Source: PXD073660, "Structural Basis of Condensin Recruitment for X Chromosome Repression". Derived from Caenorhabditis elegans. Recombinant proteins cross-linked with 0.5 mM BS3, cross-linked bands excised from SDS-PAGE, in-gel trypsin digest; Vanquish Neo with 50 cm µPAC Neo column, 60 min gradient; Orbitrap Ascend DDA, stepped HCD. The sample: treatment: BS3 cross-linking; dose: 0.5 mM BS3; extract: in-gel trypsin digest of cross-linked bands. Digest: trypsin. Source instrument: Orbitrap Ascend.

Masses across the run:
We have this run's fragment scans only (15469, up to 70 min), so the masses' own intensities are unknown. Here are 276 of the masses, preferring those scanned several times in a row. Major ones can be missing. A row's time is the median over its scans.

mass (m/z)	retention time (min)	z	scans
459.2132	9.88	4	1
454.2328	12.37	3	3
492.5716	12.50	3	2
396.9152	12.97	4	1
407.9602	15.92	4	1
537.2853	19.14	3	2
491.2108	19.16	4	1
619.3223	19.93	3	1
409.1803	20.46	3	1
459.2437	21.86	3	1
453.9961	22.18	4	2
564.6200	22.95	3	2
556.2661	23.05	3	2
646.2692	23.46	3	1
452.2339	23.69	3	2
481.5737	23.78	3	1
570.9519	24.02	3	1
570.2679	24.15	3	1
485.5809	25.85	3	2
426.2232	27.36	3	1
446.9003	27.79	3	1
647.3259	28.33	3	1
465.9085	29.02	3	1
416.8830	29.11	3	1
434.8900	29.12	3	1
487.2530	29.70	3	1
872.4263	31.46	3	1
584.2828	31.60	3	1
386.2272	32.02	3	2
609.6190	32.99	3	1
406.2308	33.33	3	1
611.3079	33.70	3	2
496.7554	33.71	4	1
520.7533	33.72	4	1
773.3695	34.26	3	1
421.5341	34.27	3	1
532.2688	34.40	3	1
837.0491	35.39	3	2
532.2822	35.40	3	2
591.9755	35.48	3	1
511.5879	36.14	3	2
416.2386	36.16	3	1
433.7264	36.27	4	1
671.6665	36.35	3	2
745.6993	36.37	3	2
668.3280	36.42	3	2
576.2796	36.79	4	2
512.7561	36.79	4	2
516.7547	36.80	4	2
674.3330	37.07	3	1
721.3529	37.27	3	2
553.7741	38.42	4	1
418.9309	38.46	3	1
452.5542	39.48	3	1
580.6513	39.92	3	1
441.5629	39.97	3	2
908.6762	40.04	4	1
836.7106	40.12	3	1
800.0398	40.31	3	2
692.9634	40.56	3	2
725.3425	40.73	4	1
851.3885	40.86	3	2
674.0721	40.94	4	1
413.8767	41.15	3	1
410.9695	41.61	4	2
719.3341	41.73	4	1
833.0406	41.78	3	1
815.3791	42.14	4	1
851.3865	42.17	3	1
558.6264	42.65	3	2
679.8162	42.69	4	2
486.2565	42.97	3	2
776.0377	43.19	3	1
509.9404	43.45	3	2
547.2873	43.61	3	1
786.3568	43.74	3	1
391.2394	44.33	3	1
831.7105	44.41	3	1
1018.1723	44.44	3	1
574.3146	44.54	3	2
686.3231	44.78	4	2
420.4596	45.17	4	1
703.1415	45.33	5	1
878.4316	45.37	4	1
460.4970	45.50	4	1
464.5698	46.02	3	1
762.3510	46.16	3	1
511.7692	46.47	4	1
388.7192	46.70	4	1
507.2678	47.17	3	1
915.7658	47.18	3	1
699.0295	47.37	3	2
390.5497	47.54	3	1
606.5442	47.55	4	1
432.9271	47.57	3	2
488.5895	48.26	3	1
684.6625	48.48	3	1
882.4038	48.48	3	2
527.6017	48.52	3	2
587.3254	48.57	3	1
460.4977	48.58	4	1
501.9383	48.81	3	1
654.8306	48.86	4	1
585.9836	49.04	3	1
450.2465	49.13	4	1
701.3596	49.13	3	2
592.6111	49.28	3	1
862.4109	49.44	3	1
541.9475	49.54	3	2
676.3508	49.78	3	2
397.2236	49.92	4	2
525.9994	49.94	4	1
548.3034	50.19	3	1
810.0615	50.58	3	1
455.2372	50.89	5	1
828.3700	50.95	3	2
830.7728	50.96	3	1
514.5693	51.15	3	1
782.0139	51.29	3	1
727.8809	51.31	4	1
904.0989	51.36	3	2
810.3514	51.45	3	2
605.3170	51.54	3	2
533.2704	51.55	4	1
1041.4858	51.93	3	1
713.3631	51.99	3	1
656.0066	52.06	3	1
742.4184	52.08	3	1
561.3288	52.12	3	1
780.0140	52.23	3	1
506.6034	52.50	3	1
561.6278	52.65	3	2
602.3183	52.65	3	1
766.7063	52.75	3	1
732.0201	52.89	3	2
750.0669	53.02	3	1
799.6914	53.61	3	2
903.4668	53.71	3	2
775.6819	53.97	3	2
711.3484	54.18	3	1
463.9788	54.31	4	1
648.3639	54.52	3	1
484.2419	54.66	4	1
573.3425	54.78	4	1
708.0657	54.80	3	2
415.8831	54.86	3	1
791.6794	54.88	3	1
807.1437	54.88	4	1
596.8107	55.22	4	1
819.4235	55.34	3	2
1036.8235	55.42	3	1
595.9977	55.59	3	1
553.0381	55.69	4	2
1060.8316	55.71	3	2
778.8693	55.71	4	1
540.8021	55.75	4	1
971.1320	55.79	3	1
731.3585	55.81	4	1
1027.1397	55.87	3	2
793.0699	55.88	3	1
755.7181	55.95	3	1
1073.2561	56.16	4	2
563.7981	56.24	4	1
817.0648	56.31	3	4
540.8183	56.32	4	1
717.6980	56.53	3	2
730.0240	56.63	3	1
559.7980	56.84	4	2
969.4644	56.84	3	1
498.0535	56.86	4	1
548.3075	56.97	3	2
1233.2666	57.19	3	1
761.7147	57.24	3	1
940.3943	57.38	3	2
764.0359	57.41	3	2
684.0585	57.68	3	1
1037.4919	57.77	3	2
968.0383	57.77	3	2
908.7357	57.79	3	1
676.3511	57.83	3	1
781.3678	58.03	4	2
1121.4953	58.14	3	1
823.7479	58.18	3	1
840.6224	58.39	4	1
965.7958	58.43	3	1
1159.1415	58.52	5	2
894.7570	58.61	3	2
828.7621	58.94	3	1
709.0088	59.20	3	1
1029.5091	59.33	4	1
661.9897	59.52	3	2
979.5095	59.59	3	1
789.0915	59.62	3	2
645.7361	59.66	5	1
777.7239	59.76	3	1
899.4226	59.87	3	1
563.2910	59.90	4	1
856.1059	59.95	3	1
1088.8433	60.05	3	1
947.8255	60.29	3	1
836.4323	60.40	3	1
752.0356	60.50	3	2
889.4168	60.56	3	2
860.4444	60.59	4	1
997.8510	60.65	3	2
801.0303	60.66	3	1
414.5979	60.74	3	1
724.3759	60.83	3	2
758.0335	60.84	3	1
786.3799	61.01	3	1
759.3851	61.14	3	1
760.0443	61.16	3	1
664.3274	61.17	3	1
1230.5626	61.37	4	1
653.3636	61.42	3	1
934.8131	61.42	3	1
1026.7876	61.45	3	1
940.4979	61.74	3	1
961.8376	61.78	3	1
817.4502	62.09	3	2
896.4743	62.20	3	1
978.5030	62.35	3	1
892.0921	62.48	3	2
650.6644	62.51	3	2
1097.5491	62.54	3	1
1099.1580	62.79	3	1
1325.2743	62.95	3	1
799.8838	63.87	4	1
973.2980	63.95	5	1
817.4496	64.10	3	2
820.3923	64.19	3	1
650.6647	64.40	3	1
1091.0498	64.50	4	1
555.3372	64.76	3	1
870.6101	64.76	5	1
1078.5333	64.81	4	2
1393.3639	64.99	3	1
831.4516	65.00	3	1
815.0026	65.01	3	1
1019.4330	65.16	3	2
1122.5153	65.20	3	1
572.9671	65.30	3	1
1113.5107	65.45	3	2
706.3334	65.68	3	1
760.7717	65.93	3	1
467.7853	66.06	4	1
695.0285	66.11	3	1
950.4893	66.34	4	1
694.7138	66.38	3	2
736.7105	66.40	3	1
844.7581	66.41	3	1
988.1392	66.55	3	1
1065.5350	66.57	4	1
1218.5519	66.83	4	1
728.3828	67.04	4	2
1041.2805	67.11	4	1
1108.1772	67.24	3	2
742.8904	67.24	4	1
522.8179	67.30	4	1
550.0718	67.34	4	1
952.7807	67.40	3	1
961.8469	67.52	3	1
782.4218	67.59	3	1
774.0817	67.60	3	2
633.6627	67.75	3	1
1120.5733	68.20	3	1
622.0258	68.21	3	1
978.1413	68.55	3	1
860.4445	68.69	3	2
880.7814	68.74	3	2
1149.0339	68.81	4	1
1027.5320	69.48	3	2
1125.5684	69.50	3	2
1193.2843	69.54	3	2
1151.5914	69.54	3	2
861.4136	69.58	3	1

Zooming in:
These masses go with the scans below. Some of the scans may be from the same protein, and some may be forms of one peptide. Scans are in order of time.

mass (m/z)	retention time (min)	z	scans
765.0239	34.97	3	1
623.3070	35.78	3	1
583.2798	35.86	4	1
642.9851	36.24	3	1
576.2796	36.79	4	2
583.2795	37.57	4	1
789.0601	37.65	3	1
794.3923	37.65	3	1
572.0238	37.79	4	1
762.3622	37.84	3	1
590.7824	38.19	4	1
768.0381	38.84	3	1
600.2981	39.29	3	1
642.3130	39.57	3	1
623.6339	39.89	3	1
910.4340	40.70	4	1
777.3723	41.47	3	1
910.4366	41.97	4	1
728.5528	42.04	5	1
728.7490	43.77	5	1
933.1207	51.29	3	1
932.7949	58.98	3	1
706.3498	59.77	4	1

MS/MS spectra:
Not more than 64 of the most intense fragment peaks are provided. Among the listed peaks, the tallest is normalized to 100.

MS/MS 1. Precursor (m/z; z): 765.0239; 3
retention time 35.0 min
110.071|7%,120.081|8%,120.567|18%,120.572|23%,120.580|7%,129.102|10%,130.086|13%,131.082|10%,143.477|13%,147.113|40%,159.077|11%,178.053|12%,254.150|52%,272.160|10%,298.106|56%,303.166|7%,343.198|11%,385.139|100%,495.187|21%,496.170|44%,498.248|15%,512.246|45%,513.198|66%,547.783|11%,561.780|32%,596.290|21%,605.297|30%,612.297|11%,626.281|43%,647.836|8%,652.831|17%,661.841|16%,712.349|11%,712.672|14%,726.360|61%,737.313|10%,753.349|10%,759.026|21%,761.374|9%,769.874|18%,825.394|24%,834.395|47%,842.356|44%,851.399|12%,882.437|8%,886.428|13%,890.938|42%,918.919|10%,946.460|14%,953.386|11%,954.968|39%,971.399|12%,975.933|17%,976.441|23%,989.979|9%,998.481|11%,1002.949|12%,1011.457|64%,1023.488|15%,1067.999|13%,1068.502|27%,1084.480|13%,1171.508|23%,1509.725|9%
Likeliest peptide: GTIANDKGEHVSIESEIQSC[Trioxidation]K
Chance of being right: 90%
Protein: Mitotic chromosome and X-chromosome-associated protein mix-1 (mix-1, Q09591)
Peaks accounted for: 110.071: imm. H | 129.102: y1-H2O | 130.086: y1-NH3 | 131.082: a2 | 147.113: y1 | 159.077: b2 | 254.150: b3-H2O | 272.160: b3 | 298.106: y2 | 343.198: b4 | 385.139: y3 | 495.187: y4-H2O | 496.170: y4-NH3 | 512.246: b10^2+ | 513.198: y4 | 561.780: b11^2+ | 596.290: b12-H2O^2+ | 605.297: b12^2+ | 626.281: y5 | 652.831: b13-H2O^2+ | 661.841: b13^2+ | 726.360: b14^2+ | 737.313: y6-H2O | 759.026: precursor-H2O^3+ | 769.874: b15^2+ | 825.394: b16-H2O^2+ | 834.395: b16^2+ | 842.356: y7 | 886.428: b9 | 890.938: b17^2+ | 918.919: y16^2+ | 946.460: b18-NH3^2+ | 953.386: y8-H2O | 954.968: b18^2+ | 971.399: y8 | 975.933: y17^2+ | 976.441: y17^2+ M+1 | 989.979: b19-NH3^2+ | 998.481: b19^2+ | 1002.949: y18-NH3^2+ | 1011.457: y18^2+ | 1023.488: b10 | 1067.999: y19^2+ | 1068.502: y19^2+ M+1 | 1084.480: y9 | 1171.508: y10

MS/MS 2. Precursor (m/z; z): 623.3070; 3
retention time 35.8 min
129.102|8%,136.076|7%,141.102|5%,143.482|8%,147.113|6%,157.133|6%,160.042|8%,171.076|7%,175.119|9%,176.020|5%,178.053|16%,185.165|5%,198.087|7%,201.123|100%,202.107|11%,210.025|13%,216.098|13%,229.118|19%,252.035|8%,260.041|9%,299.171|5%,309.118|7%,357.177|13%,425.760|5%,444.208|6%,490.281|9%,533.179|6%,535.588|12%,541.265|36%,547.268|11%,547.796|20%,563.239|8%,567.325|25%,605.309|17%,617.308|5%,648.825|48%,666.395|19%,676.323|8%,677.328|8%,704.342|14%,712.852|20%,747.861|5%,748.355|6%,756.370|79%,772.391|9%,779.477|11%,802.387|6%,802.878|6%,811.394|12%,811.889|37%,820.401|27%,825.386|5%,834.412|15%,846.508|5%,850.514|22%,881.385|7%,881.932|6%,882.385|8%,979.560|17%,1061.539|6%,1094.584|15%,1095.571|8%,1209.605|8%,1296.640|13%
Likeliest peptide: DIQSQSDDEALVTKYR
Chance of being right: 99%
Protein: Mitotic chromosome and X-chromosome-associated protein mix-1 (mix-1, Q09591)
Peaks accounted for: 136.076: imm. Y | 175.119: y1 | 198.087: internal-QS-H2O | 201.123: a2 | 216.098: internal-QS | 229.118: b2 | 357.177: b3 | 425.760: y7^2+ | 444.208: b4 | 490.281: y8^2+ | 547.268: y14^3+ | 547.796: y9^2+ | 567.325: y4 | 605.309: y10^2+ | 617.308: precursor-H2O^3+ | 648.825: y11^2+ | 666.395: y5 | 704.342: y12-NH3^2+ | 712.852: y12^2+ | 747.861: y13-NH3^2+ | 756.370: y13^2+ | 779.477: y6 | 811.394: y14-H2O^2+ | 811.889: y14-NH3^2+ | 820.401: y14^2+ | 850.514: y7 | 979.560: y8 | 1094.584: y9 | 1209.605: y10 | 1296.640: y11

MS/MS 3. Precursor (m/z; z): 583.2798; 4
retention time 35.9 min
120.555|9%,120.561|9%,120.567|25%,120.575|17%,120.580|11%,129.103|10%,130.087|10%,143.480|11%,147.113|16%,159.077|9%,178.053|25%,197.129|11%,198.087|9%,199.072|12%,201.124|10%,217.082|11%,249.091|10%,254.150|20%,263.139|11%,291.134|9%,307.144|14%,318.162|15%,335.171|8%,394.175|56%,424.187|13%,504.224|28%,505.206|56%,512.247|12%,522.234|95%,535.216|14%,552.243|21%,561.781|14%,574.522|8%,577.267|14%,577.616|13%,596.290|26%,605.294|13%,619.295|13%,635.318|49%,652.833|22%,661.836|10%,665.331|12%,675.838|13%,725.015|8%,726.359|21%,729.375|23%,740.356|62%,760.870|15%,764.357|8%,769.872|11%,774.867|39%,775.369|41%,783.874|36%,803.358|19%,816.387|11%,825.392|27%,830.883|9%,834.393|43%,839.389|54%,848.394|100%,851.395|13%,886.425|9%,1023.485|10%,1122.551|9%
Relative to scan 1, the neutral mass is about 37.04 Da heavier. The peaks in common include that scan's b2, b9, b10, b10^2+, b11^2+ and y1.
Likeliest peptide: GTIANDKGEHVS[Formyl]IESEIQSC[Carbamidomethyl]K
Chance of being right: 85%
Protein: Mitotic chromosome and X-chromosome-associated protein mix-1 (mix-1, Q09591)
Peaks accounted for: 129.103: y1-H2O | 130.087: y1-NH3 | 147.113: y1 | 159.077: b2 | 199.072: internal-ES-H2O | 217.082: internal-ES | 254.150: b3-H2O | 307.144: y2 | 318.162: y5^2+ | 394.175: y3 | 504.224: y4-H2O | 505.206: y4-NH3 | 512.247: b10^2+ | 522.234: y4 | 561.781: b11^2+ | 619.295: b12^2+ | 635.318: y5 | 675.838: b13^2+ | 740.356: b14^2+ | 764.357: y6 | 774.867: b15-H2O^2+ | 775.369: b15-H2O^2+ M+1 | 783.874: b15^2+ | 839.389: b16-H2O^2+ | 848.394: b16^2+ | 851.395: y7 | 886.425: b9 | 1023.485: b10 | 1122.551: b11

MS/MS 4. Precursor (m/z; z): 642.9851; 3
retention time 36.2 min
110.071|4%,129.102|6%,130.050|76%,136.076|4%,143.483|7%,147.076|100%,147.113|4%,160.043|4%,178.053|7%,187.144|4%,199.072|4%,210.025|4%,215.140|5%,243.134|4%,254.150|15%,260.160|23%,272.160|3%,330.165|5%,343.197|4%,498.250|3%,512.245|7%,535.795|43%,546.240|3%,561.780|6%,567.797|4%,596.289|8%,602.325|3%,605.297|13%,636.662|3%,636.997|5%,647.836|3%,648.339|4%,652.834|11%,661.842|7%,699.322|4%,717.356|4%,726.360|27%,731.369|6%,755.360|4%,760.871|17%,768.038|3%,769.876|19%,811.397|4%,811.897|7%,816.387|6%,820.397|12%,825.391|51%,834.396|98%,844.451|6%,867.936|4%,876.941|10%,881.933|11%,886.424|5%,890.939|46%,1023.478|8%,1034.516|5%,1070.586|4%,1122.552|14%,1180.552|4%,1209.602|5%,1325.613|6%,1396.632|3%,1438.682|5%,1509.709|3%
Compared with scan 1, the neutral mass is about 366.12 Da lighter. Recurring here: that scan's b10^2+, b11^2+, b12^2+, b13^2+, b14^2+, b15^2+, b16^2+ and b17^2+. Moved by the same mass: that scan's y4 to 147.076 (y1 here), y5 to 260.160 (y2 here).
Likeliest peptide: GTIANDKGEHVSIESEIQ
Chance of being right: 99%
Protein: Mitotic chromosome and X-chromosome-associated protein mix-1 (mix-1, Q09591)
Peaks accounted for: 110.071: imm. H | 130.050: y1-NH3 | 147.076: y1 | 187.144: internal-TI-CO | 215.140: internal-TI | 243.134: y2-NH3 | 254.150: b3-H2O | 260.160: y2 | 272.160: b3 | 330.165: internal-SIE | 343.197: b4 | 512.245: b10^2+ | 561.780: b11^2+ | 596.289: b12-H2O^2+ | 605.297: b12^2+ | 652.834: b13-H2O^2+ | 661.842: b13^2+ | 717.356: b14-H2O^2+ | 726.360: b14^2+ | 760.871: b15-H2O^2+ | 769.876: b15^2+ | 825.391: b16-H2O^2+ | 834.396: b16^2+ | 881.933: b17-H2O^2+ | 886.424: b9 | 890.939: b17^2+ | 1023.478: b10 | 1122.552: b11

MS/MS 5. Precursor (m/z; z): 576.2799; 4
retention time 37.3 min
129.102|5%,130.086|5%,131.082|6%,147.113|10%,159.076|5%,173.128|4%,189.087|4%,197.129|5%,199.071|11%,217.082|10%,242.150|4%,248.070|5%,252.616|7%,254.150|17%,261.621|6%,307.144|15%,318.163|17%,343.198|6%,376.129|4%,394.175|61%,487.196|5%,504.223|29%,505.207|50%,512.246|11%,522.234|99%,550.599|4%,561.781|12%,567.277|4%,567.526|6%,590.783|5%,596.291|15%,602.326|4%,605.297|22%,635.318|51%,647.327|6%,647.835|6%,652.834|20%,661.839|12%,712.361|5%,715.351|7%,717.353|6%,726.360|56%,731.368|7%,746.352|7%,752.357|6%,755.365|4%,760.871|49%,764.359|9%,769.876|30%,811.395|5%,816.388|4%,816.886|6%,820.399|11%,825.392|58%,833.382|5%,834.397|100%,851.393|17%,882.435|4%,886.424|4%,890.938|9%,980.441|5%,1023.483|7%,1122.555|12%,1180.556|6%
Compared with scan 1, the neutral mass is about 9.04 Da heavier. Shared peaks include scan 1's b11^2+, b12^2+, b13^2+, b14^2+, b15^2+, b16^2+, b17^2+ and y1. Shifted by that mass: scan 1's y2 to 307.144, y3 to 394.175, y4 to 522.234, y5 to 635.318, y7 to 851.393.
Likeliest peptide: GTIANDKGEHVSIESEIQSC[Carbamidomethyl]K
Chance of being right: 99%
Protein: Mitotic chromosome and X-chromosome-associated protein mix-1 (mix-1, Q09591)
Peaks accounted for: 129.102: y1-H2O | 130.086: y1-NH3 | 131.082: a2 | 147.113: y1 | 159.076: b2 | 189.087: internal-ES-CO | 199.071: internal-ES-H2O | 217.082: internal-ES | 242.150: internal-IQ | 248.070: internal-SC[Carbamidomethyl] | 252.616: y4-H2O^2+ | 254.150: b3-H2O | 261.621: y4^2+ | 307.144: y2 | 318.163: y5^2+ | 343.198: b4 | 376.129: internal-QSC[Carbamidomethyl] | 394.175: y3 | 504.223: y4-H2O | 505.207: y4-NH3 | 512.246: b10^2+ | 522.234: y4 | 561.781: b11^2+ | 590.783: y10^2+ | 596.291: b12-H2O^2+ | 605.297: b12^2+ | 635.318: y5 | 652.834: b13-H2O^2+ | 661.839: b13^2+ | 715.351: y19^3+ | 717.353: b14-H2O^2+ | 726.360: b14^2+ | 746.352: y6-H2O | 760.871: b15-H2O^2+ | 764.359: y6 | 769.876: b15^2+ | 825.392: b16-H2O^2+ | 833.382: y7-H2O | 834.397: b16^2+ | 851.393: y7 | 886.424: b9 | 890.938: b17^2+ | 980.441: y8 | 1023.483: b10 | 1122.555: b11 | 1180.556: y10

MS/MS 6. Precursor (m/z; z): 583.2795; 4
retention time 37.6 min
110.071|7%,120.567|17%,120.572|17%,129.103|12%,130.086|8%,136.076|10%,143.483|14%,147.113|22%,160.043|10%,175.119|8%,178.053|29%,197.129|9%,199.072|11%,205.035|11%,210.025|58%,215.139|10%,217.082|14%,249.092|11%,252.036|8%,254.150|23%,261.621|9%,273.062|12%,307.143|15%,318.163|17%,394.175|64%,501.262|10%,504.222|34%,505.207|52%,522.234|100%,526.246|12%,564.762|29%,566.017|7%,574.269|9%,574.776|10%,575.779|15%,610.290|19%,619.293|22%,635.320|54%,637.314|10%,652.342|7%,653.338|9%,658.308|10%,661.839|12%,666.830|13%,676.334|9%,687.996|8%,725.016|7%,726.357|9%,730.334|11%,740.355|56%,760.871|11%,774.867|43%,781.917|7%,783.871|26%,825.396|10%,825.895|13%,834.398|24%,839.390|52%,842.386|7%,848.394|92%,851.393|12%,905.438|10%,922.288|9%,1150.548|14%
Likeliest peptide: not identified

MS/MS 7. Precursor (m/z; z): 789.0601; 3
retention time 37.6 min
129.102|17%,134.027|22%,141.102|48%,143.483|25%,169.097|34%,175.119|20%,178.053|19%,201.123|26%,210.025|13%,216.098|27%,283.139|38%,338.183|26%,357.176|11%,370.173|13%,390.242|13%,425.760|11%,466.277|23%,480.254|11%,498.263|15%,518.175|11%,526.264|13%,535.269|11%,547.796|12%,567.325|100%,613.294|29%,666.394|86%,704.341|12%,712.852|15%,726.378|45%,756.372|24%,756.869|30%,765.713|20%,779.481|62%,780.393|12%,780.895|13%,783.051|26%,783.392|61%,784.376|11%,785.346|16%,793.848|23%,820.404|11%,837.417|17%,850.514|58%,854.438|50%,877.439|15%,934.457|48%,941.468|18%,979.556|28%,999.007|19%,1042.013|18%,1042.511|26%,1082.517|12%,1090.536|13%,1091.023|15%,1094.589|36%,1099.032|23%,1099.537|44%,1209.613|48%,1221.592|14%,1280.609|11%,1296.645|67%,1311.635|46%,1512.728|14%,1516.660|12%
Relative to scan 2, the neutral mass is about 497.26 Da heavier. The peaks in common include that scan's y8, y9, y9^2+, y10, y11, y12^2+, y13^2+ and y14^2+. Moved by the same mass: that scan's b2 to 726.378 (b7 here), b3 to 854.438 (b8 here), b4 to 941.468 (b9 here).
Likeliest peptide: [Delta:H(2)C(2)]-AANSKDIQSQSDDEALVTKYR
Chance of being right: 90%
Protein: Mitotic chromosome and X-chromosome-associated protein mix-1 (mix-1, Q09591)
Peaks accounted for: 141.102: a2 | 169.097: b2 | 175.119: y1 | 201.123: internal-VT | 216.098: internal-QS | 283.139: b3 | 338.183: y2 | 357.176: internal-DIQ | 370.173: b4 | 390.242: y6^2+ | 425.760: y7^2+ | 466.277: y3 | 480.254: b5-H2O | 498.263: b5 | 526.264: b10-H2O^2+ | 535.269: b10^2+ | 547.796: y9^2+ | 567.325: y4 | 613.294: b6 | 666.394: y5 | 704.341: y12-NH3^2+ | 712.852: y12^2+ | 726.378: b7 | 756.372: y13^2+ | 756.869: y13^2+ M+1 | 779.481: y6 | 783.051: precursor-H2O^3+ | 783.392: precursor-H2O^3+ M+1 | 793.848: b15^2+ | 820.404: y14^2+ | 837.417: b8-NH3 | 850.514: y7 | 854.438: b8 | 934.457: y16^2+ | 941.468: b9 | 979.556: y8 | 1042.013: y18^2+ | 1042.511: y18^2+ M+1 | 1090.536: y19-NH3^2+ | 1094.589: y9 | 1099.032: y19^2+ | 1099.537: y19^2+ M+1 | 1209.613: y10 | 1296.645: y11

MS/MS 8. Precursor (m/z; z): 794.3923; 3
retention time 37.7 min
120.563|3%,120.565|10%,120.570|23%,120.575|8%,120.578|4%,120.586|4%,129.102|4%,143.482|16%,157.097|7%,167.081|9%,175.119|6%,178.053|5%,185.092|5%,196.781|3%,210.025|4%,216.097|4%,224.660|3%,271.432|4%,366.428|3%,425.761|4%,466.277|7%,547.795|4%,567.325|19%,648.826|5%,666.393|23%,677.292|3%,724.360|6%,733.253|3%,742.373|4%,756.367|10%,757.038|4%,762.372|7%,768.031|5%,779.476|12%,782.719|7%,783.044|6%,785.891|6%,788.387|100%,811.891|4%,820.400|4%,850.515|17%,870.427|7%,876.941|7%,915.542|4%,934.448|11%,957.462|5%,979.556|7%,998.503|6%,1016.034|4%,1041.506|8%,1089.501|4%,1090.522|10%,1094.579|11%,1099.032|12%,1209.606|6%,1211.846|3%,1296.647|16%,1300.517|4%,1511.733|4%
Relative to scan 7, this peptide measures about 16.00 Da heavier. The peaks in common include scan 7's y9, y9^2+, y10, y11, y13^2+, y14^2+, y16^2+ and y19^2+. Shifted by that mass: scan 7's b2 to 185.092, b7 to 742.373, b8 to 870.427, b9 to 957.462.
Likeliest peptide: [Acetyl]-AANSKDIQSQSDDEALVTKYR
Chance of being right: 85%
Protein: Mitotic chromosome and X-chromosome-associated protein mix-1 (mix-1, Q09591)
Peaks accounted for: 157.097: a2 | 167.081: b2-H2O | 175.119: y1 | 185.092: b2 | 216.097: internal-QS | 425.761: y7^2+ | 466.277: y3 | 547.795: y9^2+ | 567.325: y4 | 648.826: y11^2+ | 666.393: y5 | 724.360: b7-H2O | 742.373: b7 | 756.367: y13^2+ | 779.476: y6 | 788.387: precursor-H2O^3+ | 811.891: y14-NH3^2+ | 820.400: y14^2+ | 850.515: y7 | 870.427: b8 | 876.941: y15^2+ | 934.448: y16^2+ | 957.462: b9 | 979.556: y8 | 998.503: y17^2+ | 1090.522: y19-NH3^2+ | 1094.579: y9 | 1099.032: y19^2+ | 1209.606: y10 | 1296.647: y11 | 1511.733: y13

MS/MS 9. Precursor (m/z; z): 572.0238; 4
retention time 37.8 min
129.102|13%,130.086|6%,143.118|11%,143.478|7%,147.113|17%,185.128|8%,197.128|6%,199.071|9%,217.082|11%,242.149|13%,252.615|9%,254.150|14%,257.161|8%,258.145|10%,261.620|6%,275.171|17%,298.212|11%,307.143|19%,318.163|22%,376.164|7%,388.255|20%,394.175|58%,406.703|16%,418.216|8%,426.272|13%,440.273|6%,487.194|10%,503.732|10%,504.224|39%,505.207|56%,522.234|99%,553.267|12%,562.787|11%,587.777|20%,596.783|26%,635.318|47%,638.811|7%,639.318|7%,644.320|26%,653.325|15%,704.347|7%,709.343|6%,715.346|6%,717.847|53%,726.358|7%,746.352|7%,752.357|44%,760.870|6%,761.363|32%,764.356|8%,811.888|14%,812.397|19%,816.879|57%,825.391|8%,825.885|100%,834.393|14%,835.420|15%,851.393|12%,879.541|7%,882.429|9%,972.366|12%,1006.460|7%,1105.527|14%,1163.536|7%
Relative to scan 5, the neutral mass is about 17.02 Da lighter. Recurring here: scan 5's y2, y3, y4, y4^2+, y5, y5^2+, y6 and y7. Moved by the same mass, divided by the ion's charge: that scan's b10 to 1006.460, b10^2+ to 503.732, b11 to 1105.527, b11^2+ to 553.267, b12^2+ to 596.783.
Likeliest peptide: GTIAN[Ammonia-loss]DKGEHVSIESEIQSC[Carbamidomethyl]K
Chance of being right: 65%
Protein: Mitotic chromosome and X-chromosome-associated protein mix-1 (mix-1, Q09591), if the peptide is right
Peaks accounted for: 129.102: y1-H2O | 130.086: y1-NH3 | 147.113: y1 | 185.128: internal-IA | 199.071: internal-ES-H2O | 217.082: internal-ES | 242.149: internal-IQ | 252.615: y4-H2O^2+ | 254.150: b3-H2O | 261.620: y4^2+ | 307.143: y2 | 318.163: y5^2+ | 376.164: y3-H2O | 394.175: y3 | 503.732: b10^2+ | 504.224: y4-H2O | 505.207: y4-NH3 | 522.234: y4 | 553.267: b11^2+ | 587.777: b12-H2O^2+ | 596.783: b12^2+ | 635.318: y5 | 644.320: b13-H2O^2+ | 653.325: b13^2+ | 717.847: b14^2+ | 746.352: y6-H2O | 752.357: b15-H2O^2+ | 761.363: b15^2+ | 764.356: y6 | 816.879: b16-H2O^2+ | 825.885: b16^2+ | 851.393: y7 | 882.429: b17^2+ | 1006.460: b10 | 1105.527: b11

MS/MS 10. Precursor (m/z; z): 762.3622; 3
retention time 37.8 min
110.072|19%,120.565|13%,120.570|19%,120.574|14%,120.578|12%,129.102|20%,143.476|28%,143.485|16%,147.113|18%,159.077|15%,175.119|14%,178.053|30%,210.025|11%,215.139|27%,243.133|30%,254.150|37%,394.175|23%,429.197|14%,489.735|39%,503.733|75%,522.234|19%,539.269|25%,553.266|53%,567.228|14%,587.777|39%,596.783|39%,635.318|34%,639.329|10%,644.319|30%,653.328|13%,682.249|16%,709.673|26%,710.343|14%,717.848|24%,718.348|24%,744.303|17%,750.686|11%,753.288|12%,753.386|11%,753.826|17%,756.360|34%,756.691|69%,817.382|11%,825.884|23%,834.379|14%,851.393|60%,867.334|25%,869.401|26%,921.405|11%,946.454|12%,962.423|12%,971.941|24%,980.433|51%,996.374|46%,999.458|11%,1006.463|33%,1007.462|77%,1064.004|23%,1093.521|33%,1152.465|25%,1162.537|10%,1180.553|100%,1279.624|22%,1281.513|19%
Compared with scan 5, this peptide measures about 17.03 Da lighter. The peaks in common include that scan's b2, y1, y3, y4, y5, y7, y8 and y10. Shifted by that mass, divided by the ion's charge: scan 5's b9 to 869.401, b10 to 1006.463, b10^2+ to 503.733, b11^2+ to 553.266, b12^2+ to 596.783.
Likeliest peptide: GTIAN[Ammonia-loss]DKGEHVSIESEIQSC[Carbamidomethyl]K
Chance of being right: 70%
Protein: Mitotic chromosome and X-chromosome-associated protein mix-1 (mix-1, Q09591), if the peptide is right
Peaks accounted for: 110.072: imm. H | 129.102: y1-H2O | 147.113: y1 | 159.077: b2 | 215.139: internal-TI | 243.133: internal-IE | 254.150: b3-H2O | 394.175: y3 | 503.733: b10^2+ | 522.234: y4 | 553.266: b11^2+ | 587.777: b12-H2O^2+ | 596.783: b12^2+ | 635.318: y5 | 644.319: b13-H2O^2+ | 653.328: b13^2+ | 709.673: y19^3+ | 717.848: b14^2+ | 718.348: b14^2+ M+1 | 756.360: precursor-H2O^3+ | 756.691: precursor-NH3^3+ | 825.884: b16^2+ | 851.393: y7 | 869.401: b9 | 946.454: b18^2+ | 962.423: y8-H2O | 971.941: y17^2+ | 980.433: y8 | 1006.463: b10 | 1007.462: y18^2+ | 1064.004: y19^2+ | 1093.521: y9 | 1162.537: y10-H2O | 1180.553: y10 | 1279.624: y11

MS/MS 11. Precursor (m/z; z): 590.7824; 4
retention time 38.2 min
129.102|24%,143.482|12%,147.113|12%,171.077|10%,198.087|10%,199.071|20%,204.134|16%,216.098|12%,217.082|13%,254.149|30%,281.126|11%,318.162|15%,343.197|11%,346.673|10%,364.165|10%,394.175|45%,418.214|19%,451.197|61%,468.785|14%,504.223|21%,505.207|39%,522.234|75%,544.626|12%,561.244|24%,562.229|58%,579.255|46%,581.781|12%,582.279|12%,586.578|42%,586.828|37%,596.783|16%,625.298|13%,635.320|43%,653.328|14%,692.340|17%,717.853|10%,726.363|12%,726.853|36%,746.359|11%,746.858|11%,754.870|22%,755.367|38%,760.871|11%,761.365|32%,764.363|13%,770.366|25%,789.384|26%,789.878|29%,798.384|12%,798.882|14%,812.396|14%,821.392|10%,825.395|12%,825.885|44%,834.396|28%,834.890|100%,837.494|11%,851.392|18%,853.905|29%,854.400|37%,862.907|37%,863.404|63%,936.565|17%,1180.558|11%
Likeliest peptide: GTIANDK[Carboxymethyl]GEHVSIESEIQSC[Carbamidomethyl]K
Chance of being right: 25%
Protein: Mitotic chromosome and X-chromosome-associated protein mix-1 (mix-1, Q09591), if the peptide is right
Peaks accounted for: 129.102: y1-H2O | 147.113: y1 | 254.149: b3-H2O | 318.162: y5^2+ | 343.197: b4 | 394.175: y3 | 504.223: y4-H2O | 505.207: y4-NH3 | 522.234: y4 | 581.781: b11-H2O^2+ | 582.279: b11-H2O^2+ M+1 | 625.298: b12-H2O^2+ | 635.320: y5 | 755.367: b14^2+ | 764.363: y6 | 789.878: b15-H2O^2+ | 798.882: b15^2+ | 851.392: y7 | 854.400: b16-H2O^2+ | 863.404: b16^2+ | 1180.558: b11

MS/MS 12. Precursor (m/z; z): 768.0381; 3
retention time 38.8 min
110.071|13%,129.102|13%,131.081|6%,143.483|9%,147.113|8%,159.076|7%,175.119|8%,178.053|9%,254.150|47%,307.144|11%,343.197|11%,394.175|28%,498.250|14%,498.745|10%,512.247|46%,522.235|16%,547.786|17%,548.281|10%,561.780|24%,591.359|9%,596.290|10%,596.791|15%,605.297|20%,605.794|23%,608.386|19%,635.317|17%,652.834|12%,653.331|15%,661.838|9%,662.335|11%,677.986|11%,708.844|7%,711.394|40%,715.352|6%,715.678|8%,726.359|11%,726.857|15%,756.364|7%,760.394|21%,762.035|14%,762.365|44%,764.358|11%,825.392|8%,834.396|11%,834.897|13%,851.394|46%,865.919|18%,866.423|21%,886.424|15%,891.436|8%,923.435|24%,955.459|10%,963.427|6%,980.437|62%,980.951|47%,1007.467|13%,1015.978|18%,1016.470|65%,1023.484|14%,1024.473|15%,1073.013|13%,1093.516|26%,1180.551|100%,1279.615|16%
Same neutral mass as scan 5, at another charge, but 2 min later. The peaks in common include scan 5's y3, y4, y5, y6, y7, y8, y10 and y19^3+.
Likeliest peptide: GTIANDKGEHVSIESEIQSC[Carbamidomethyl]K
Chance of being right: 99%
Protein: Mitotic chromosome and X-chromosome-associated protein mix-1 (mix-1, Q09591)
Peaks accounted for: 110.071: imm. H | 129.102: y1-H2O | 131.081: a2 | 147.113: y1 | 159.076: b2 | 254.150: b3-H2O | 307.144: y2 | 343.197: b4 | 394.175: y3 | 512.247: b10^2+ | 522.235: y4 | 561.780: b11^2+ | 596.290: b12-H2O^2+ | 596.791: b12-NH3^2+ | 605.297: b12^2+ | 605.794: b12^2+ M+1 | 635.317: y5 | 652.834: b13-H2O^2+ | 653.331: b13-NH3^2+ | 661.838: b13^2+ | 662.335: b13^2+ M+1 | 708.844: y12^2+ | 715.352: y19^3+ | 726.359: b14^2+ | 726.857: b14^2+ M+1 | 762.035: precursor-H2O^3+ | 762.365: precursor-NH3^3+ | 764.358: y6 | 825.392: b16-H2O^2+ | 834.396: b16^2+ | 834.897: b16^2+ M+1 | 851.394: y7 | 865.919: y15^2+ | 866.423: y15^2+ M+1 | 886.424: b9 | 923.435: y16^2+ | 980.437: y8 | 1007.467: y18-NH3^2+ | 1015.978: y18^2+ | 1023.484: b10 | 1093.516: y9 | 1180.551: y10 | 1279.615: y11

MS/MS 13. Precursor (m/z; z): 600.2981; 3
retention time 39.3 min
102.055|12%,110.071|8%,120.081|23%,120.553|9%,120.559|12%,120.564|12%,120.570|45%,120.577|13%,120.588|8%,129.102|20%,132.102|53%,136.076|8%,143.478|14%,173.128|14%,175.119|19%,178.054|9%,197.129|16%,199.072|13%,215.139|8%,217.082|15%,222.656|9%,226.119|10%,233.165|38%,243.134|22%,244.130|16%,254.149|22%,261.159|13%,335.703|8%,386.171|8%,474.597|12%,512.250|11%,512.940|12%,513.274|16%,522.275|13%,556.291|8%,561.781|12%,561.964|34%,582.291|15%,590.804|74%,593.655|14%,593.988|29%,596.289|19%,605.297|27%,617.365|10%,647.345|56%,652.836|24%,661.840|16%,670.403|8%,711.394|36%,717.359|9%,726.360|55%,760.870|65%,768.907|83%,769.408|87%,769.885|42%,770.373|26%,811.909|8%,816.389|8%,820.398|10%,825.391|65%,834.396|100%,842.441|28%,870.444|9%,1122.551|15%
Against scan 4, the neutral mass is about 128.06 Da lighter. Recurring here: that scan's b10^2+, b11, b11^2+, b12^2+, b13^2+, b14^2+ and b16^2+. Moved by the same mass: scan 4's y2 to 132.102 (y1 here).
Likeliest peptide: GTIANDKGEHVSIESEI
Chance of being right: 90%
Protein: Mitotic chromosome and X-chromosome-associated protein mix-1 (mix-1, Q09591)
Peaks accounted for: 102.055: imm. E | 110.071: imm. H | 132.102: y1 | 243.134: y2-H2O | 254.149: b3-H2O | 512.250: b10^2+ | 561.781: b11^2+ | 596.289: b12-H2O^2+ | 605.297: b12^2+ | 652.836: b13-H2O^2+ | 661.840: b13^2+ | 717.359: b14-H2O^2+ | 726.360: b14^2+ | 760.870: b15-H2O^2+ | 811.909: y15-H2O^2+ | 825.391: b16-H2O^2+ | 834.396: b16^2+ | 1122.551: b11

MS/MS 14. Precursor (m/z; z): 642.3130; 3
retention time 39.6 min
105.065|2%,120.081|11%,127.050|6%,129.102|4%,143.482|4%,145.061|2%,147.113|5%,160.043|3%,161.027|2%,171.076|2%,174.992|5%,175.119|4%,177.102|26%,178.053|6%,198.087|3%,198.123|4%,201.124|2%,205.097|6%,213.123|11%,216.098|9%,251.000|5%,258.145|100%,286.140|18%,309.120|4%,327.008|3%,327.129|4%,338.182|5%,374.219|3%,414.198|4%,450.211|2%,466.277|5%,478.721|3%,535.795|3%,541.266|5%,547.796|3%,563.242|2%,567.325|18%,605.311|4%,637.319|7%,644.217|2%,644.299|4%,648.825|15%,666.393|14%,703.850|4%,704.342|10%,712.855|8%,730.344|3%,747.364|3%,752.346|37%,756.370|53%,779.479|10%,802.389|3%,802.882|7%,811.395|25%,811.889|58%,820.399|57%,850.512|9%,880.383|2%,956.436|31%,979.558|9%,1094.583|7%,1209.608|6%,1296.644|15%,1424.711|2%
Likeliest peptide: D[Carbamidomethyl]IQSQSDDEALVTKYR
Chance of being right: 45%
Alternatives: [Carbamidomethyl]-DIQSQSDDEALVTKYR, probability 25%
Too few site-determining ions to place the modification firmly.
Protein: Mitotic chromosome and X-chromosome-associated protein mix-1 (mix-1, Q09591), if the peptide is right
Peaks accounted for (top candidate): 145.061: a1 | 175.119: y1 | 198.087: internal-QS-H2O | 201.124: internal-VT | 216.098: internal-QS | 258.145: a2 | 286.140: b2 | 338.182: y2 | 414.198: b3 | 466.277: y3 | 547.796: y9^2+ | 567.325: y4 | 605.311: y10^2+ | 648.825: y11^2+ | 666.393: y5 | 703.850: y12-H2O^2+ | 704.342: y12-NH3^2+ | 712.855: y12^2+ | 747.364: y13-H2O^2+ | 756.370: y13^2+ | 779.479: y6 | 811.395: y14-H2O^2+ | 811.889: y14-NH3^2+ | 820.399: y14^2+ | 850.512: y7 | 979.558: y8 | 1094.583: y9 | 1209.608: y10 | 1296.644: y11 | 1424.711: y12

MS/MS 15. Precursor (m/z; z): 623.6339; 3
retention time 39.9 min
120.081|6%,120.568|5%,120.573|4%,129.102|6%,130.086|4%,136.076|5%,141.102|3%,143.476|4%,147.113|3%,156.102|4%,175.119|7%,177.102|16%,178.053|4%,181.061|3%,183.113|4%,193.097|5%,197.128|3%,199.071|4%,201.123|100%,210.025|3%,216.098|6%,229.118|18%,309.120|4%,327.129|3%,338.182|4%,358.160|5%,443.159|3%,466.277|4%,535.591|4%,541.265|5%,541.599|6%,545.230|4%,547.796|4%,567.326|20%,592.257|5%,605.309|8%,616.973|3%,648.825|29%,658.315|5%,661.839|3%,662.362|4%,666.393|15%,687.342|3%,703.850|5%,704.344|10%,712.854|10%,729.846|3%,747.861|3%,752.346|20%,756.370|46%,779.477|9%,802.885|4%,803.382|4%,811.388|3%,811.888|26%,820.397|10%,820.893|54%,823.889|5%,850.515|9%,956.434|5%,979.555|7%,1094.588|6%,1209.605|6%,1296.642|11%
Against scan 2, the neutral mass is about 0.98 Da heavier. Recurring here: that scan's y9, y9^2+, y10, y10^2+, y11, y11^2+, y12^2+ and y13^2+. Shifted by that mass, divided by the ion's charge: that scan's b3 to 358.160, y14^2+ to 820.893.
Likeliest peptide: DIQ[Deamidated]SQSDDEALVTKYR
Chance of being right: 99%
Protein: Mitotic chromosome and X-chromosome-associated protein mix-1 (mix-1, Q09591)
Peaks accounted for: 136.076: imm. Y | 175.119: y1 | 201.123: a2 | 216.098: internal-SQ | 229.118: b2 | 338.182: y2 | 358.160: b3 | 466.277: y3 | 547.796: y9^2+ | 567.326: y4 | 605.309: y10^2+ | 648.825: y11^2+ | 666.393: y5 | 703.850: y12-H2O^2+ | 704.344: y12-NH3^2+ | 712.854: y12^2+ | 747.861: y13-NH3^2+ | 756.370: y13^2+ | 779.477: y6 | 811.888: y14-H2O^2+ | 820.893: y14^2+ | 850.515: y7 | 979.555: y8 | 1094.588: y9 | 1209.605: y10 | 1296.642: y11

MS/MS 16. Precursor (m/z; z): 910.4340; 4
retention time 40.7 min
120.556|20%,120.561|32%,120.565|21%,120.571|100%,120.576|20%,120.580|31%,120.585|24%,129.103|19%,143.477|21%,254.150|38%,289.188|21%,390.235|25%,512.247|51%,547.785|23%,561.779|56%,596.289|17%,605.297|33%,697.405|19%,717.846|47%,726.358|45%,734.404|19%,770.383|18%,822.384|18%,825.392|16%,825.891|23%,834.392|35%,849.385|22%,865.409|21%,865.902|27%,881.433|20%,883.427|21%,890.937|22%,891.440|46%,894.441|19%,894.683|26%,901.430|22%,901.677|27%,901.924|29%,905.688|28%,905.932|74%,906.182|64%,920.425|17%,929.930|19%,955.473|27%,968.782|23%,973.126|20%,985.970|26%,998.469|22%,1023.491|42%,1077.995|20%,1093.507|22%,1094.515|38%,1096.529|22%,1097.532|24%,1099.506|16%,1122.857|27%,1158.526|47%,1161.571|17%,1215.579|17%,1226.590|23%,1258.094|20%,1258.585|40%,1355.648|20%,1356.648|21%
Compared with scan 12, this peptide measures about 1336.61 Da heavier. The peaks in common include scan 12's b10, b10^2+, b11^2+, b12^2+, b14^2+ and b16^2+.
Likeliest peptide: GTIANDKGEHVSIESEIQSC[Carbamidomethyl]KSTASQM[Oxidation]SSGITAAK
Chance of being right: 90%
Protein: Mitotic chromosome and X-chromosome-associated protein mix-1 (mix-1, Q09591)
Peaks accounted for: 129.103: y1-H2O | 254.150: b3-H2O | 289.188: y3 | 390.235: y4 | 512.247: b10^2+ | 561.779: b11^2+ | 596.289: b12-H2O^2+ | 605.297: b12^2+ | 717.846: b14-NH3^2+ | 726.358: b14^2+ | 734.404: y8 | 822.384: y16^2+ | 825.392: b16-H2O^2+ | 825.891: b16-NH3^2+ | 834.392: b16^2+ | 865.902: y17^2+ | 881.433: y9 | 890.937: b17^2+ | 891.440: b17^2+ M+1 | 894.441: precursor-CH4SO^4+ | 905.932: precursor-H2O^4+ | 906.182: precursor-NH3^4+ | 929.930: y18^2+ | 998.469: b19^2+ | 1023.491: b10 | 1094.515: y21^2+ | 1096.529: y11 | 1097.532: y11 M+1 | 1099.506: y31^3+ | 1215.579: y23^2+ | 1355.648: y14 | 1356.648: y14 M+1

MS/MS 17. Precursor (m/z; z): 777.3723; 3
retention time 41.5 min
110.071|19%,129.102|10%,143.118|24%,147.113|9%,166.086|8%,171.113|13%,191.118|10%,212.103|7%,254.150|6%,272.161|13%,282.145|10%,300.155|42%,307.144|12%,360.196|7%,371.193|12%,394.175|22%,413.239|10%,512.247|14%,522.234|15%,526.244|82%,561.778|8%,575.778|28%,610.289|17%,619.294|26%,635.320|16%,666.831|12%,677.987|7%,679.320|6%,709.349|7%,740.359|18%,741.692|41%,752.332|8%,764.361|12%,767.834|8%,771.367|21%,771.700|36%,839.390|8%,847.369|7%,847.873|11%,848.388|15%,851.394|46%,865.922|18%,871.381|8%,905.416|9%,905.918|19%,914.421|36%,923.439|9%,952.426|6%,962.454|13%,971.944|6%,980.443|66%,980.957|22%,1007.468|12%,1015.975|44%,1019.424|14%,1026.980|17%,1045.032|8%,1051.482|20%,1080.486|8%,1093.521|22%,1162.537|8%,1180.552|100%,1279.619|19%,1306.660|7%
The same neutral mass as scan 3, in a different charge state, but 6 min later. A modification may sit on another residue here, which would move the fragments between the two sites. Recurring here: scan 3's b16^2+, y1, y2, y3, y4, y5, y6 and y7.
Likeliest peptide: [Formyl]-GTIANDKGEHVSIESEIQSC[Carbamidomethyl]K
Chance of being right: 50%
Alternatives: GT[Formyl]IANDKGEHVSIESEIQSC[Carbamidomethyl]K, probability 35%
Too few site-determining ions to place the modification firmly.
Protein: Mitotic chromosome and X-chromosome-associated protein mix-1 (mix-1, Q09591)
Peaks accounted for (top candidate): 110.071: imm. H | 129.102: y1-H2O | 147.113: y1 | 272.161: a3 | 282.145: b3-H2O | 300.155: b3 | 307.144: y2 | 371.193: b4 | 394.175: y3 | 522.234: y4 | 526.244: b10^2+ | 575.778: b11^2+ | 610.289: b12-H2O^2+ | 619.294: b12^2+ | 635.320: y5 | 666.831: b13-H2O^2+ | 740.359: b14^2+ | 764.361: y6 | 771.367: precursor-H2O^3+ | 771.700: precursor-NH3^3+ | 839.390: b16-H2O^2+ | 848.388: b16^2+ | 851.394: y7 | 865.922: y15^2+ | 914.421: b9 | 923.439: y16^2+ | 971.944: y17-NH3^2+ | 980.443: y8 | 1007.468: y18-NH3^2+ | 1015.975: y18^2+ | 1051.482: b10 | 1093.521: y9 | 1162.537: y10-H2O | 1180.552: y10 | 1279.619: y11

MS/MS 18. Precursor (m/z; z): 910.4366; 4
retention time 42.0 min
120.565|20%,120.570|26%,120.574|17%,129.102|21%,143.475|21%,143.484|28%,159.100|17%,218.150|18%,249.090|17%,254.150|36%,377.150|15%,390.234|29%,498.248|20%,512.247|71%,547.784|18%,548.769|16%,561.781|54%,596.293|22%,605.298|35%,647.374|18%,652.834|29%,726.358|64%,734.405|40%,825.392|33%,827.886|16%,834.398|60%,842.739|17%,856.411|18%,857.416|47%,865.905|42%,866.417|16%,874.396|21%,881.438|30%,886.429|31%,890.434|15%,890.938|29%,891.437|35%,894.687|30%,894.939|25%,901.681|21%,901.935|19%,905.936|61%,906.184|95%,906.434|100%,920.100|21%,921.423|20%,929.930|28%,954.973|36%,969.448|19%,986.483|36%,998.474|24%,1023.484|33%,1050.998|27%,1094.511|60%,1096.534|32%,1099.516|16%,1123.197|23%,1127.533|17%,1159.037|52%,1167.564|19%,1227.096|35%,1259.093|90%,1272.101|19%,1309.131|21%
Same precursor as scan 16. Shared peaks include scan 16's y4, y8, y9, y11, y17^2+, y18^2+, y21^2+ and y31^3+.
Likeliest peptide: GTIANDKGEHVSIESEIQSC[Carbamidomethyl]KSTASQM[Oxidation]SSGITAAK
Chance of being right: 99%
Protein: Mitotic chromosome and X-chromosome-associated protein mix-1 (mix-1, Q09591)
Peaks accounted for: 129.102: y1-H2O | 218.150: y2 | 254.150: b3-H2O | 390.234: y4 | 512.247: b10^2+ | 548.769: y11^2+ | 561.781: b11^2+ | 596.293: b12-H2O^2+ | 605.298: b12^2+ | 647.374: y7 | 652.834: b13-H2O^2+ | 726.358: b14^2+ | 734.405: y8 | 825.392: b16-H2O^2+ | 834.398: b16^2+ | 865.905: y17^2+ | 881.438: y9 | 886.429: b9 | 890.938: b17^2+ | 891.437: b17^2+ M+1 | 905.936: precursor-H2O^4+ | 906.184: precursor-NH3^4+ | 906.434: precursor-NH3^4+ M+1 | 920.100: b26^3+ | 921.423: y18-NH3^2+ | 929.930: y18^2+ | 954.973: b18^2+ | 986.483: y19^2+ | 998.474: b19^2+ | 1023.484: b10 | 1050.998: y20^2+ | 1094.511: y21^2+ | 1096.534: y11 | 1099.516: y31^3+ | 1123.197: y32^3+ | 1159.037: y22^2+ | 1167.564: y12 | 1227.096: y24-CH4SO^2+ | 1259.093: y24^2+ | 1272.101: b24^2+

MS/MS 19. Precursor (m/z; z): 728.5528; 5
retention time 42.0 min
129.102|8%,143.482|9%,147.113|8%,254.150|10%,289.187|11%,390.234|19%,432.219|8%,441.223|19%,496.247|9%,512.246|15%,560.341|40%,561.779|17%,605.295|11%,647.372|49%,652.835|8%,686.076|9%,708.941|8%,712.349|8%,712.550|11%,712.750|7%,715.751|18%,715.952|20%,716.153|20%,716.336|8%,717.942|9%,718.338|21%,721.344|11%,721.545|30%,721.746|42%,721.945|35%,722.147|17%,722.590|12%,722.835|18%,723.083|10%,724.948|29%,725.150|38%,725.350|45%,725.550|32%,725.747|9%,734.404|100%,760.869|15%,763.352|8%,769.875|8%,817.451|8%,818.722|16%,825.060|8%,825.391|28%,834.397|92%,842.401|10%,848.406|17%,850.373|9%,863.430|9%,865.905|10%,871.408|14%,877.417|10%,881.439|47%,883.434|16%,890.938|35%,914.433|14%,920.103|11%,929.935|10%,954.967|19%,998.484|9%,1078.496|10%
Same neutral mass as scan 18, in a different charge state and at about the same time. Shared peaks include scan 18's b19^2+, b26^3+, y4, y7, y8, y9, y17^2+ and y18^2+.
Likeliest peptide: GTIANDKGEHVSIESEIQSC[Carbamidomethyl]KSTASQM[Oxidation]SSGITAAK
Chance of being right: 99%
Protein: Mitotic chromosome and X-chromosome-associated protein mix-1 (mix-1, Q09591)
Peaks accounted for: 129.102: y1-H2O | 147.113: y1 | 254.150: b3-H2O | 289.187: y3 | 390.234: y4 | 432.219: y9-H2O^2+ | 441.223: y9^2+ | 496.247: y10-H2O^2+ | 512.246: b10^2+ | 560.341: y6 | 561.779: b11^2+ | 605.295: b12^2+ | 647.372: y7 | 652.835: b13-H2O^2+ | 715.751: precursor-CH4SO^5+ | 715.952: precursor-CH4SO^5+ M+1 | 716.153: precursor-CH4SO^5+ M+2 | 724.948: precursor-H2O^5+ | 725.150: precursor-NH3^5+ | 725.350: precursor-NH3^5+ M+1 | 725.550: precursor-NH3^5+ M+2 | 725.747: precursor-NH3^5+ M+3 | 734.404: y8 | 760.869: b15-H2O^2+ | 769.875: b15^2+ | 825.391: b16-H2O^2+ | 834.397: b16^2+ | 848.406: b24^3+ | 863.430: y9-H2O | 865.905: y17^2+ | 877.417: b25^3+ | 881.439: y9 | 890.938: b17^2+ | 920.103: b26^3+ | 929.935: y18^2+ | 954.967: b18^2+ | 998.484: b19^2+ | 1078.496: b20^2+

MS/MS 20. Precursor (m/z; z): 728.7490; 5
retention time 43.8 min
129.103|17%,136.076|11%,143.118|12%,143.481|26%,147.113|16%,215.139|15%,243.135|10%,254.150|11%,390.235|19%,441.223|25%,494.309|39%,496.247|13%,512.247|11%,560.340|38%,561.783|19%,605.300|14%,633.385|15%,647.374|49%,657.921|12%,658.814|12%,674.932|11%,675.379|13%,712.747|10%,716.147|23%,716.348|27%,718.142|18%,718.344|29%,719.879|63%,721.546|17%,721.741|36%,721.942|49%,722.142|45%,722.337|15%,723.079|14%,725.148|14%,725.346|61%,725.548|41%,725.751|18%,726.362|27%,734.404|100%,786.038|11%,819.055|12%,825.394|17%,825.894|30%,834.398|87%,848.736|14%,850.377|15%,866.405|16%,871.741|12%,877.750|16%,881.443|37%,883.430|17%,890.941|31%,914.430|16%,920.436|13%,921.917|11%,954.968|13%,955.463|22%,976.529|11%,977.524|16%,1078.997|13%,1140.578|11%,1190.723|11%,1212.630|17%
Likeliest peptide: GTIANDKGEHVSIESEIQSC[Carbamidomethyl]KSTASQ[Deamidated]M[Oxidation]SSGITAAK
Chance of being right: 50%
Alternatives: GTIANDKGEHVSIESEIQ[Deamidated]SC[Carbamidomethyl]KSTASQM[Oxidation]SSGITAAK, probability 20%; GTIANDKGEHVSIESEIQSC[Carbamidomethyl]KSTASQM[Oxidation]SSGITAAK at M+1, probability 10%
Protein: Mitotic chromosome and X-chromosome-associated protein mix-1 (mix-1, Q09591), if the peptide is right
Peaks accounted for (top candidate): 129.103: y1-H2O | 147.113: y1 | 215.139: internal-TI | 243.135: internal-IE | 254.150: b3-H2O | 390.235: y4 | 441.223: y9^2+ | 512.247: b10^2+ | 560.340: y6 | 561.783: b11^2+ | 605.300: b12^2+ | 647.374: y7 | 725.148: precursor-H2O^5+ | 725.346: precursor-NH3^5+ | 725.548: precursor-NH3^5+ M+1 | 725.751: precursor-NH3^5+ M+2 | 726.362: b14^2+ | 734.404: y8 | 825.394: b16-H2O^2+ | 825.894: b16-NH3^2+ | 834.398: b16^2+ | 866.405: y17^2+ | 881.443: y9 | 890.941: b17^2+ | 920.436: b26^3+ | 921.917: y18-NH3^2+ | 954.968: b18^2+ | 955.463: b18^2+ M+1

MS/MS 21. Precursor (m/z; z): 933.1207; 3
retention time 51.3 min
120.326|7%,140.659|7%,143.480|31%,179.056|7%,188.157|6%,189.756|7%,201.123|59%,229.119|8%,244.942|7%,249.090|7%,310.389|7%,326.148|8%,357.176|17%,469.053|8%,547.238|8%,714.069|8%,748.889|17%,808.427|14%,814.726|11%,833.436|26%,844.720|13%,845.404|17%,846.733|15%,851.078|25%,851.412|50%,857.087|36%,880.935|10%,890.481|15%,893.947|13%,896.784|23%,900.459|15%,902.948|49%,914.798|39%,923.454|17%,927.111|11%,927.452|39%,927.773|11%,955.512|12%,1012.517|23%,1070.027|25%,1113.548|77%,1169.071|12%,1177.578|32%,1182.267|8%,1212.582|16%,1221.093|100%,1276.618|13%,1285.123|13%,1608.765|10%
Compared with scan 2, the neutral mass is about 929.44 Da heavier. The peaks in common include scan 2's b2 and b3. Moved by the same mass, divided by the ion's charge: that scan's y7^2+ to 890.481 (y15^2+ here), y9^2+ to 1012.517 (y17^2+ here), y10^2+ to 1070.027 (y18^2+ here), y11^2+ to 1113.548 (y19^2+ here), y12^2+ to 1177.578 (y20^2+ here).
Likeliest peptide: DIQSQSDDEALVTKYRN[Deamidated]DLESLTR
Chance of being right: 85%
Protein: Mitotic chromosome and X-chromosome-associated protein mix-1 (mix-1, Q09591)
Peaks accounted for: 201.123: a2 | 229.119: b2 | 357.176: b3 | 748.889: y12^2+ | 833.436: y7 | 857.087: y22^3+ | 890.481: y15^2+ | 927.111: precursor-H2O^3+ | 927.452: precursor-NH3^3+ | 1012.517: y17^2+ | 1070.027: y18^2+ | 1113.548: y19^2+ | 1169.071: y20-NH3^2+ | 1177.578: y20^2+ | 1212.582: y21-NH3^2+ | 1221.093: y21^2+ | 1276.618: y22-NH3^2+ | 1285.123: y22^2+

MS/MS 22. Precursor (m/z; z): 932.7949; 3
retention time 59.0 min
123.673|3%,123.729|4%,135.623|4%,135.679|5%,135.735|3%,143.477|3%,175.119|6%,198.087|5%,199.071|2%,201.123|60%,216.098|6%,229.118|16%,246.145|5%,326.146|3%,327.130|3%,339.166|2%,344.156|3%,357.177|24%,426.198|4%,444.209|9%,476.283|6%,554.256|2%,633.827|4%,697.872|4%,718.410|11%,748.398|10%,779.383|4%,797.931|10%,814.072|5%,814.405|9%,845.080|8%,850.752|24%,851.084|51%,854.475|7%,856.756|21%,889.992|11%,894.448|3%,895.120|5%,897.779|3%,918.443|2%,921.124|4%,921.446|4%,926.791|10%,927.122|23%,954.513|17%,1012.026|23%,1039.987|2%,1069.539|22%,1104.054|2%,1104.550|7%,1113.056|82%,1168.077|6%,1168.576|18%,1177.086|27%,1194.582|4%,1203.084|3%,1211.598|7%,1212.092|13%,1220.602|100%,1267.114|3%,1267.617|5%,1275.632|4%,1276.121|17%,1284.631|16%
Against scan 21, this peptide measures about 0.98 Da lighter. Shared peaks include that scan's b2 and b3. Shifted by that mass, divided by the ion's charge: scan 21's y12^2+ to 748.398, y15^2+ to 889.992, y17^2+ to 1012.026, y18^2+ to 1069.539, y19^2+ to 1113.056.
Likeliest peptide: DIQSQSDDEALVTKYRNDLESLTR
Chance of being right: 99%
Protein: Mitotic chromosome and X-chromosome-associated protein mix-1 (mix-1, Q09591)
Peaks accounted for: 175.119: y1 | 198.087: internal-QS-H2O | 201.123: a2 | 216.098: internal-QS | 229.118: b2 | 326.146: internal-QSQ-H2O | 339.166: b3-H2O | 344.156: internal-QSQ | 357.177: b3 | 426.198: b4-H2O | 444.209: b4 | 476.283: y4 | 554.256: b5-H2O | 633.827: y10^2+ | 697.872: y11^2+ | 718.410: y6 | 748.398: y12^2+ | 797.931: y13^2+ | 814.072: y21^3+ | 814.405: y21^3+ M+1 | 854.475: y14^2+ | 856.756: y22^3+ | 889.992: y15^2+ | 894.448: y23^3+ | 926.791: precursor-H2O^3+ | 927.122: precursor-NH3^3+ | 954.513: y16^2+ | 1012.026: y17^2+ | 1039.987: b18^2+ | 1069.539: y18^2+ | 1104.054: y19-H2O^2+ | 1104.550: y19-NH3^2+ | 1113.056: y19^2+ | 1168.077: y20-H2O^2+ | 1168.576: y20-NH3^2+ | 1177.086: y20^2+ | 1211.598: y21-H2O^2+ | 1212.092: y21-NH3^2+ | 1220.602: y21^2+ | 1275.632: y22-H2O^2+ | 1276.121: y22-NH3^2+ | 1284.631: y22^2+

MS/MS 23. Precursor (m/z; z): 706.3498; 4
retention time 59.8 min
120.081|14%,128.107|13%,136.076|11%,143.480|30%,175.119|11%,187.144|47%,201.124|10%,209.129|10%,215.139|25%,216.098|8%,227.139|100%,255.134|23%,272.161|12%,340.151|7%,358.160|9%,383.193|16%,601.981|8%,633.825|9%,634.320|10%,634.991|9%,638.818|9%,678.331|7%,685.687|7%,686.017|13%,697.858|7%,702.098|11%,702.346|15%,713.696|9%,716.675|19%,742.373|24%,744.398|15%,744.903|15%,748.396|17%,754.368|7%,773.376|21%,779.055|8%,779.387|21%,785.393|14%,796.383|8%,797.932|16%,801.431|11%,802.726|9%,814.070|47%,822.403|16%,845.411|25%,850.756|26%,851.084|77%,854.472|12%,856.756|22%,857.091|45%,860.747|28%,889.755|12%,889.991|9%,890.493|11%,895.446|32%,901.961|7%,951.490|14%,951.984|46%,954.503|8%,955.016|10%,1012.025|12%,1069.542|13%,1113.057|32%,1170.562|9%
Relative to scan 22, this peptide measures about 26.01 Da heavier. Recurring here: scan 22's y13^2+, y14^2+, y15^2+, y17^2+, y18^2+, y19^2+, y21^3+ and y22^3+. Shifted by that mass: scan 22's b3 to 383.193.
Likeliest peptide: [Delta:H(2)C(2)]-DIQSQSDDEALVTKYRNDLESLTR
Chance of being right: 70%
Protein: Mitotic chromosome and X-chromosome-associated protein mix-1 (mix-1, Q09591), if the peptide is right
Peaks accounted for: 136.076: imm. Y | 175.119: y1 | 227.139: a2 | 255.134: b2 | 340.151: internal-DLE-H2O | 358.160: internal-DLE | 383.193: b3 | 633.825: y10^2+ | 702.098: precursor-NH3^4+ | 702.346: precursor-NH3^4+ M+1 | 742.373: y19^3+ | 748.396: y12^2+ | 797.932: y13^2+ | 814.070: y21^3+ | 854.472: y14^2+ | 856.756: y22^3+ | 857.091: y22^3+ M+1 | 889.991: y15^2+ | 890.493: y15^2+ M+1 | 1012.025: y17^2+ | 1069.542: y18^2+ | 1113.057: y19^2+

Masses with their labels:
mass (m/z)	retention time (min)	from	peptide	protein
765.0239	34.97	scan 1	GTIANDKGEHVSIESEIQSC[Trioxidation]K	mix-1
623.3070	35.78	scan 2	DIQSQSDDEALVTKYR	mix-1
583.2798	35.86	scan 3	GTIANDKGEHVS[Formyl]IESEIQSC[Carbamidomethyl]K	mix-1
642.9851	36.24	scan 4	GTIANDKGEHVSIESEIQ	mix-1
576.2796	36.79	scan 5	GTIANDKGEHVSIESEIQSC[Carbamidomethyl]K	mix-1
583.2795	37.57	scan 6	no label	-
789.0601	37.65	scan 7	[Delta:H(2)C(2)]-AANSKDIQSQSDDEALVTKYR	mix-1
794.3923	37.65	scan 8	[Acetyl]-AANSKDIQSQSDDEALVTKYR	mix-1
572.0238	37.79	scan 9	GTIAN[Ammonia-loss]DKGEHVSIESEIQSC[Carbamidomethyl]K (uncertain)	mix-1, if the peptide is right
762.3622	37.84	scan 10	GTIAN[Ammonia-loss]DKGEHVSIESEIQSC[Carbamidomethyl]K (uncertain)	mix-1, if the peptide is right
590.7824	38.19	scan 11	GTIANDK[Carboxymethyl]GEHVSIESEIQSC[Carbamidomethyl]K (only a guess)	mix-1, if the peptide is right
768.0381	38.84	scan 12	GTIANDKGEHVSIESEIQSC[Carbamidomethyl]K	mix-1
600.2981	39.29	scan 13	GTIANDKGEHVSIESEI	mix-1
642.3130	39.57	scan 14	D[Carbamidomethyl]IQSQSDDEALVTKYR (only a guess)	mix-1, if the peptide is right
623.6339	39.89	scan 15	DIQ[Deamidated]SQSDDEALVTKYR	mix-1
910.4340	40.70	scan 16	GTIANDKGEHVSIESEIQSC[Carbamidomethyl]KSTASQM[Oxidation]SSGITAAK	mix-1
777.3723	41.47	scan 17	[Formyl]-GTIANDKGEHVSIESEIQSC[Carbamidomethyl]K (site uncertain)	mix-1
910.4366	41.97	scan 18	GTIANDKGEHVSIESEIQSC[Carbamidomethyl]KSTASQM[Oxidation]SSGITAAK	mix-1
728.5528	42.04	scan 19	GTIANDKGEHVSIESEIQSC[Carbamidomethyl]KSTASQM[Oxidation]SSGITAAK	mix-1
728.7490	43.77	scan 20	GTIANDKGEHVSIESEIQSC[Carbamidomethyl]KSTASQ[Deamidated]M[Oxidation]SSGITAAK (only a guess)	mix-1, if the peptide is right
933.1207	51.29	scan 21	DIQSQSDDEALVTKYRN[Deamidated]DLESLTR	mix-1
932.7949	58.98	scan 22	DIQSQSDDEALVTKYRNDLESLTR	mix-1
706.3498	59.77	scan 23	[Delta:H(2)C(2)]-DIQSQSDDEALVTKYRNDLESLTR (uncertain)	mix-1, if the peptide is right

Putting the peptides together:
- Scans 1, 2, 3, 4, 5, 7, 8, 12, 13, 15, 16, 17, 18, 19, 21 and 22: 7 peptides of Mitotic chromosome and X-chromosome-associated protein mix-1 (mix-1, Q09591). These scans cover residues 356-419 of its 1244 residues. Scans 9, 10, 11, 14, 20 and 23 may belong here too.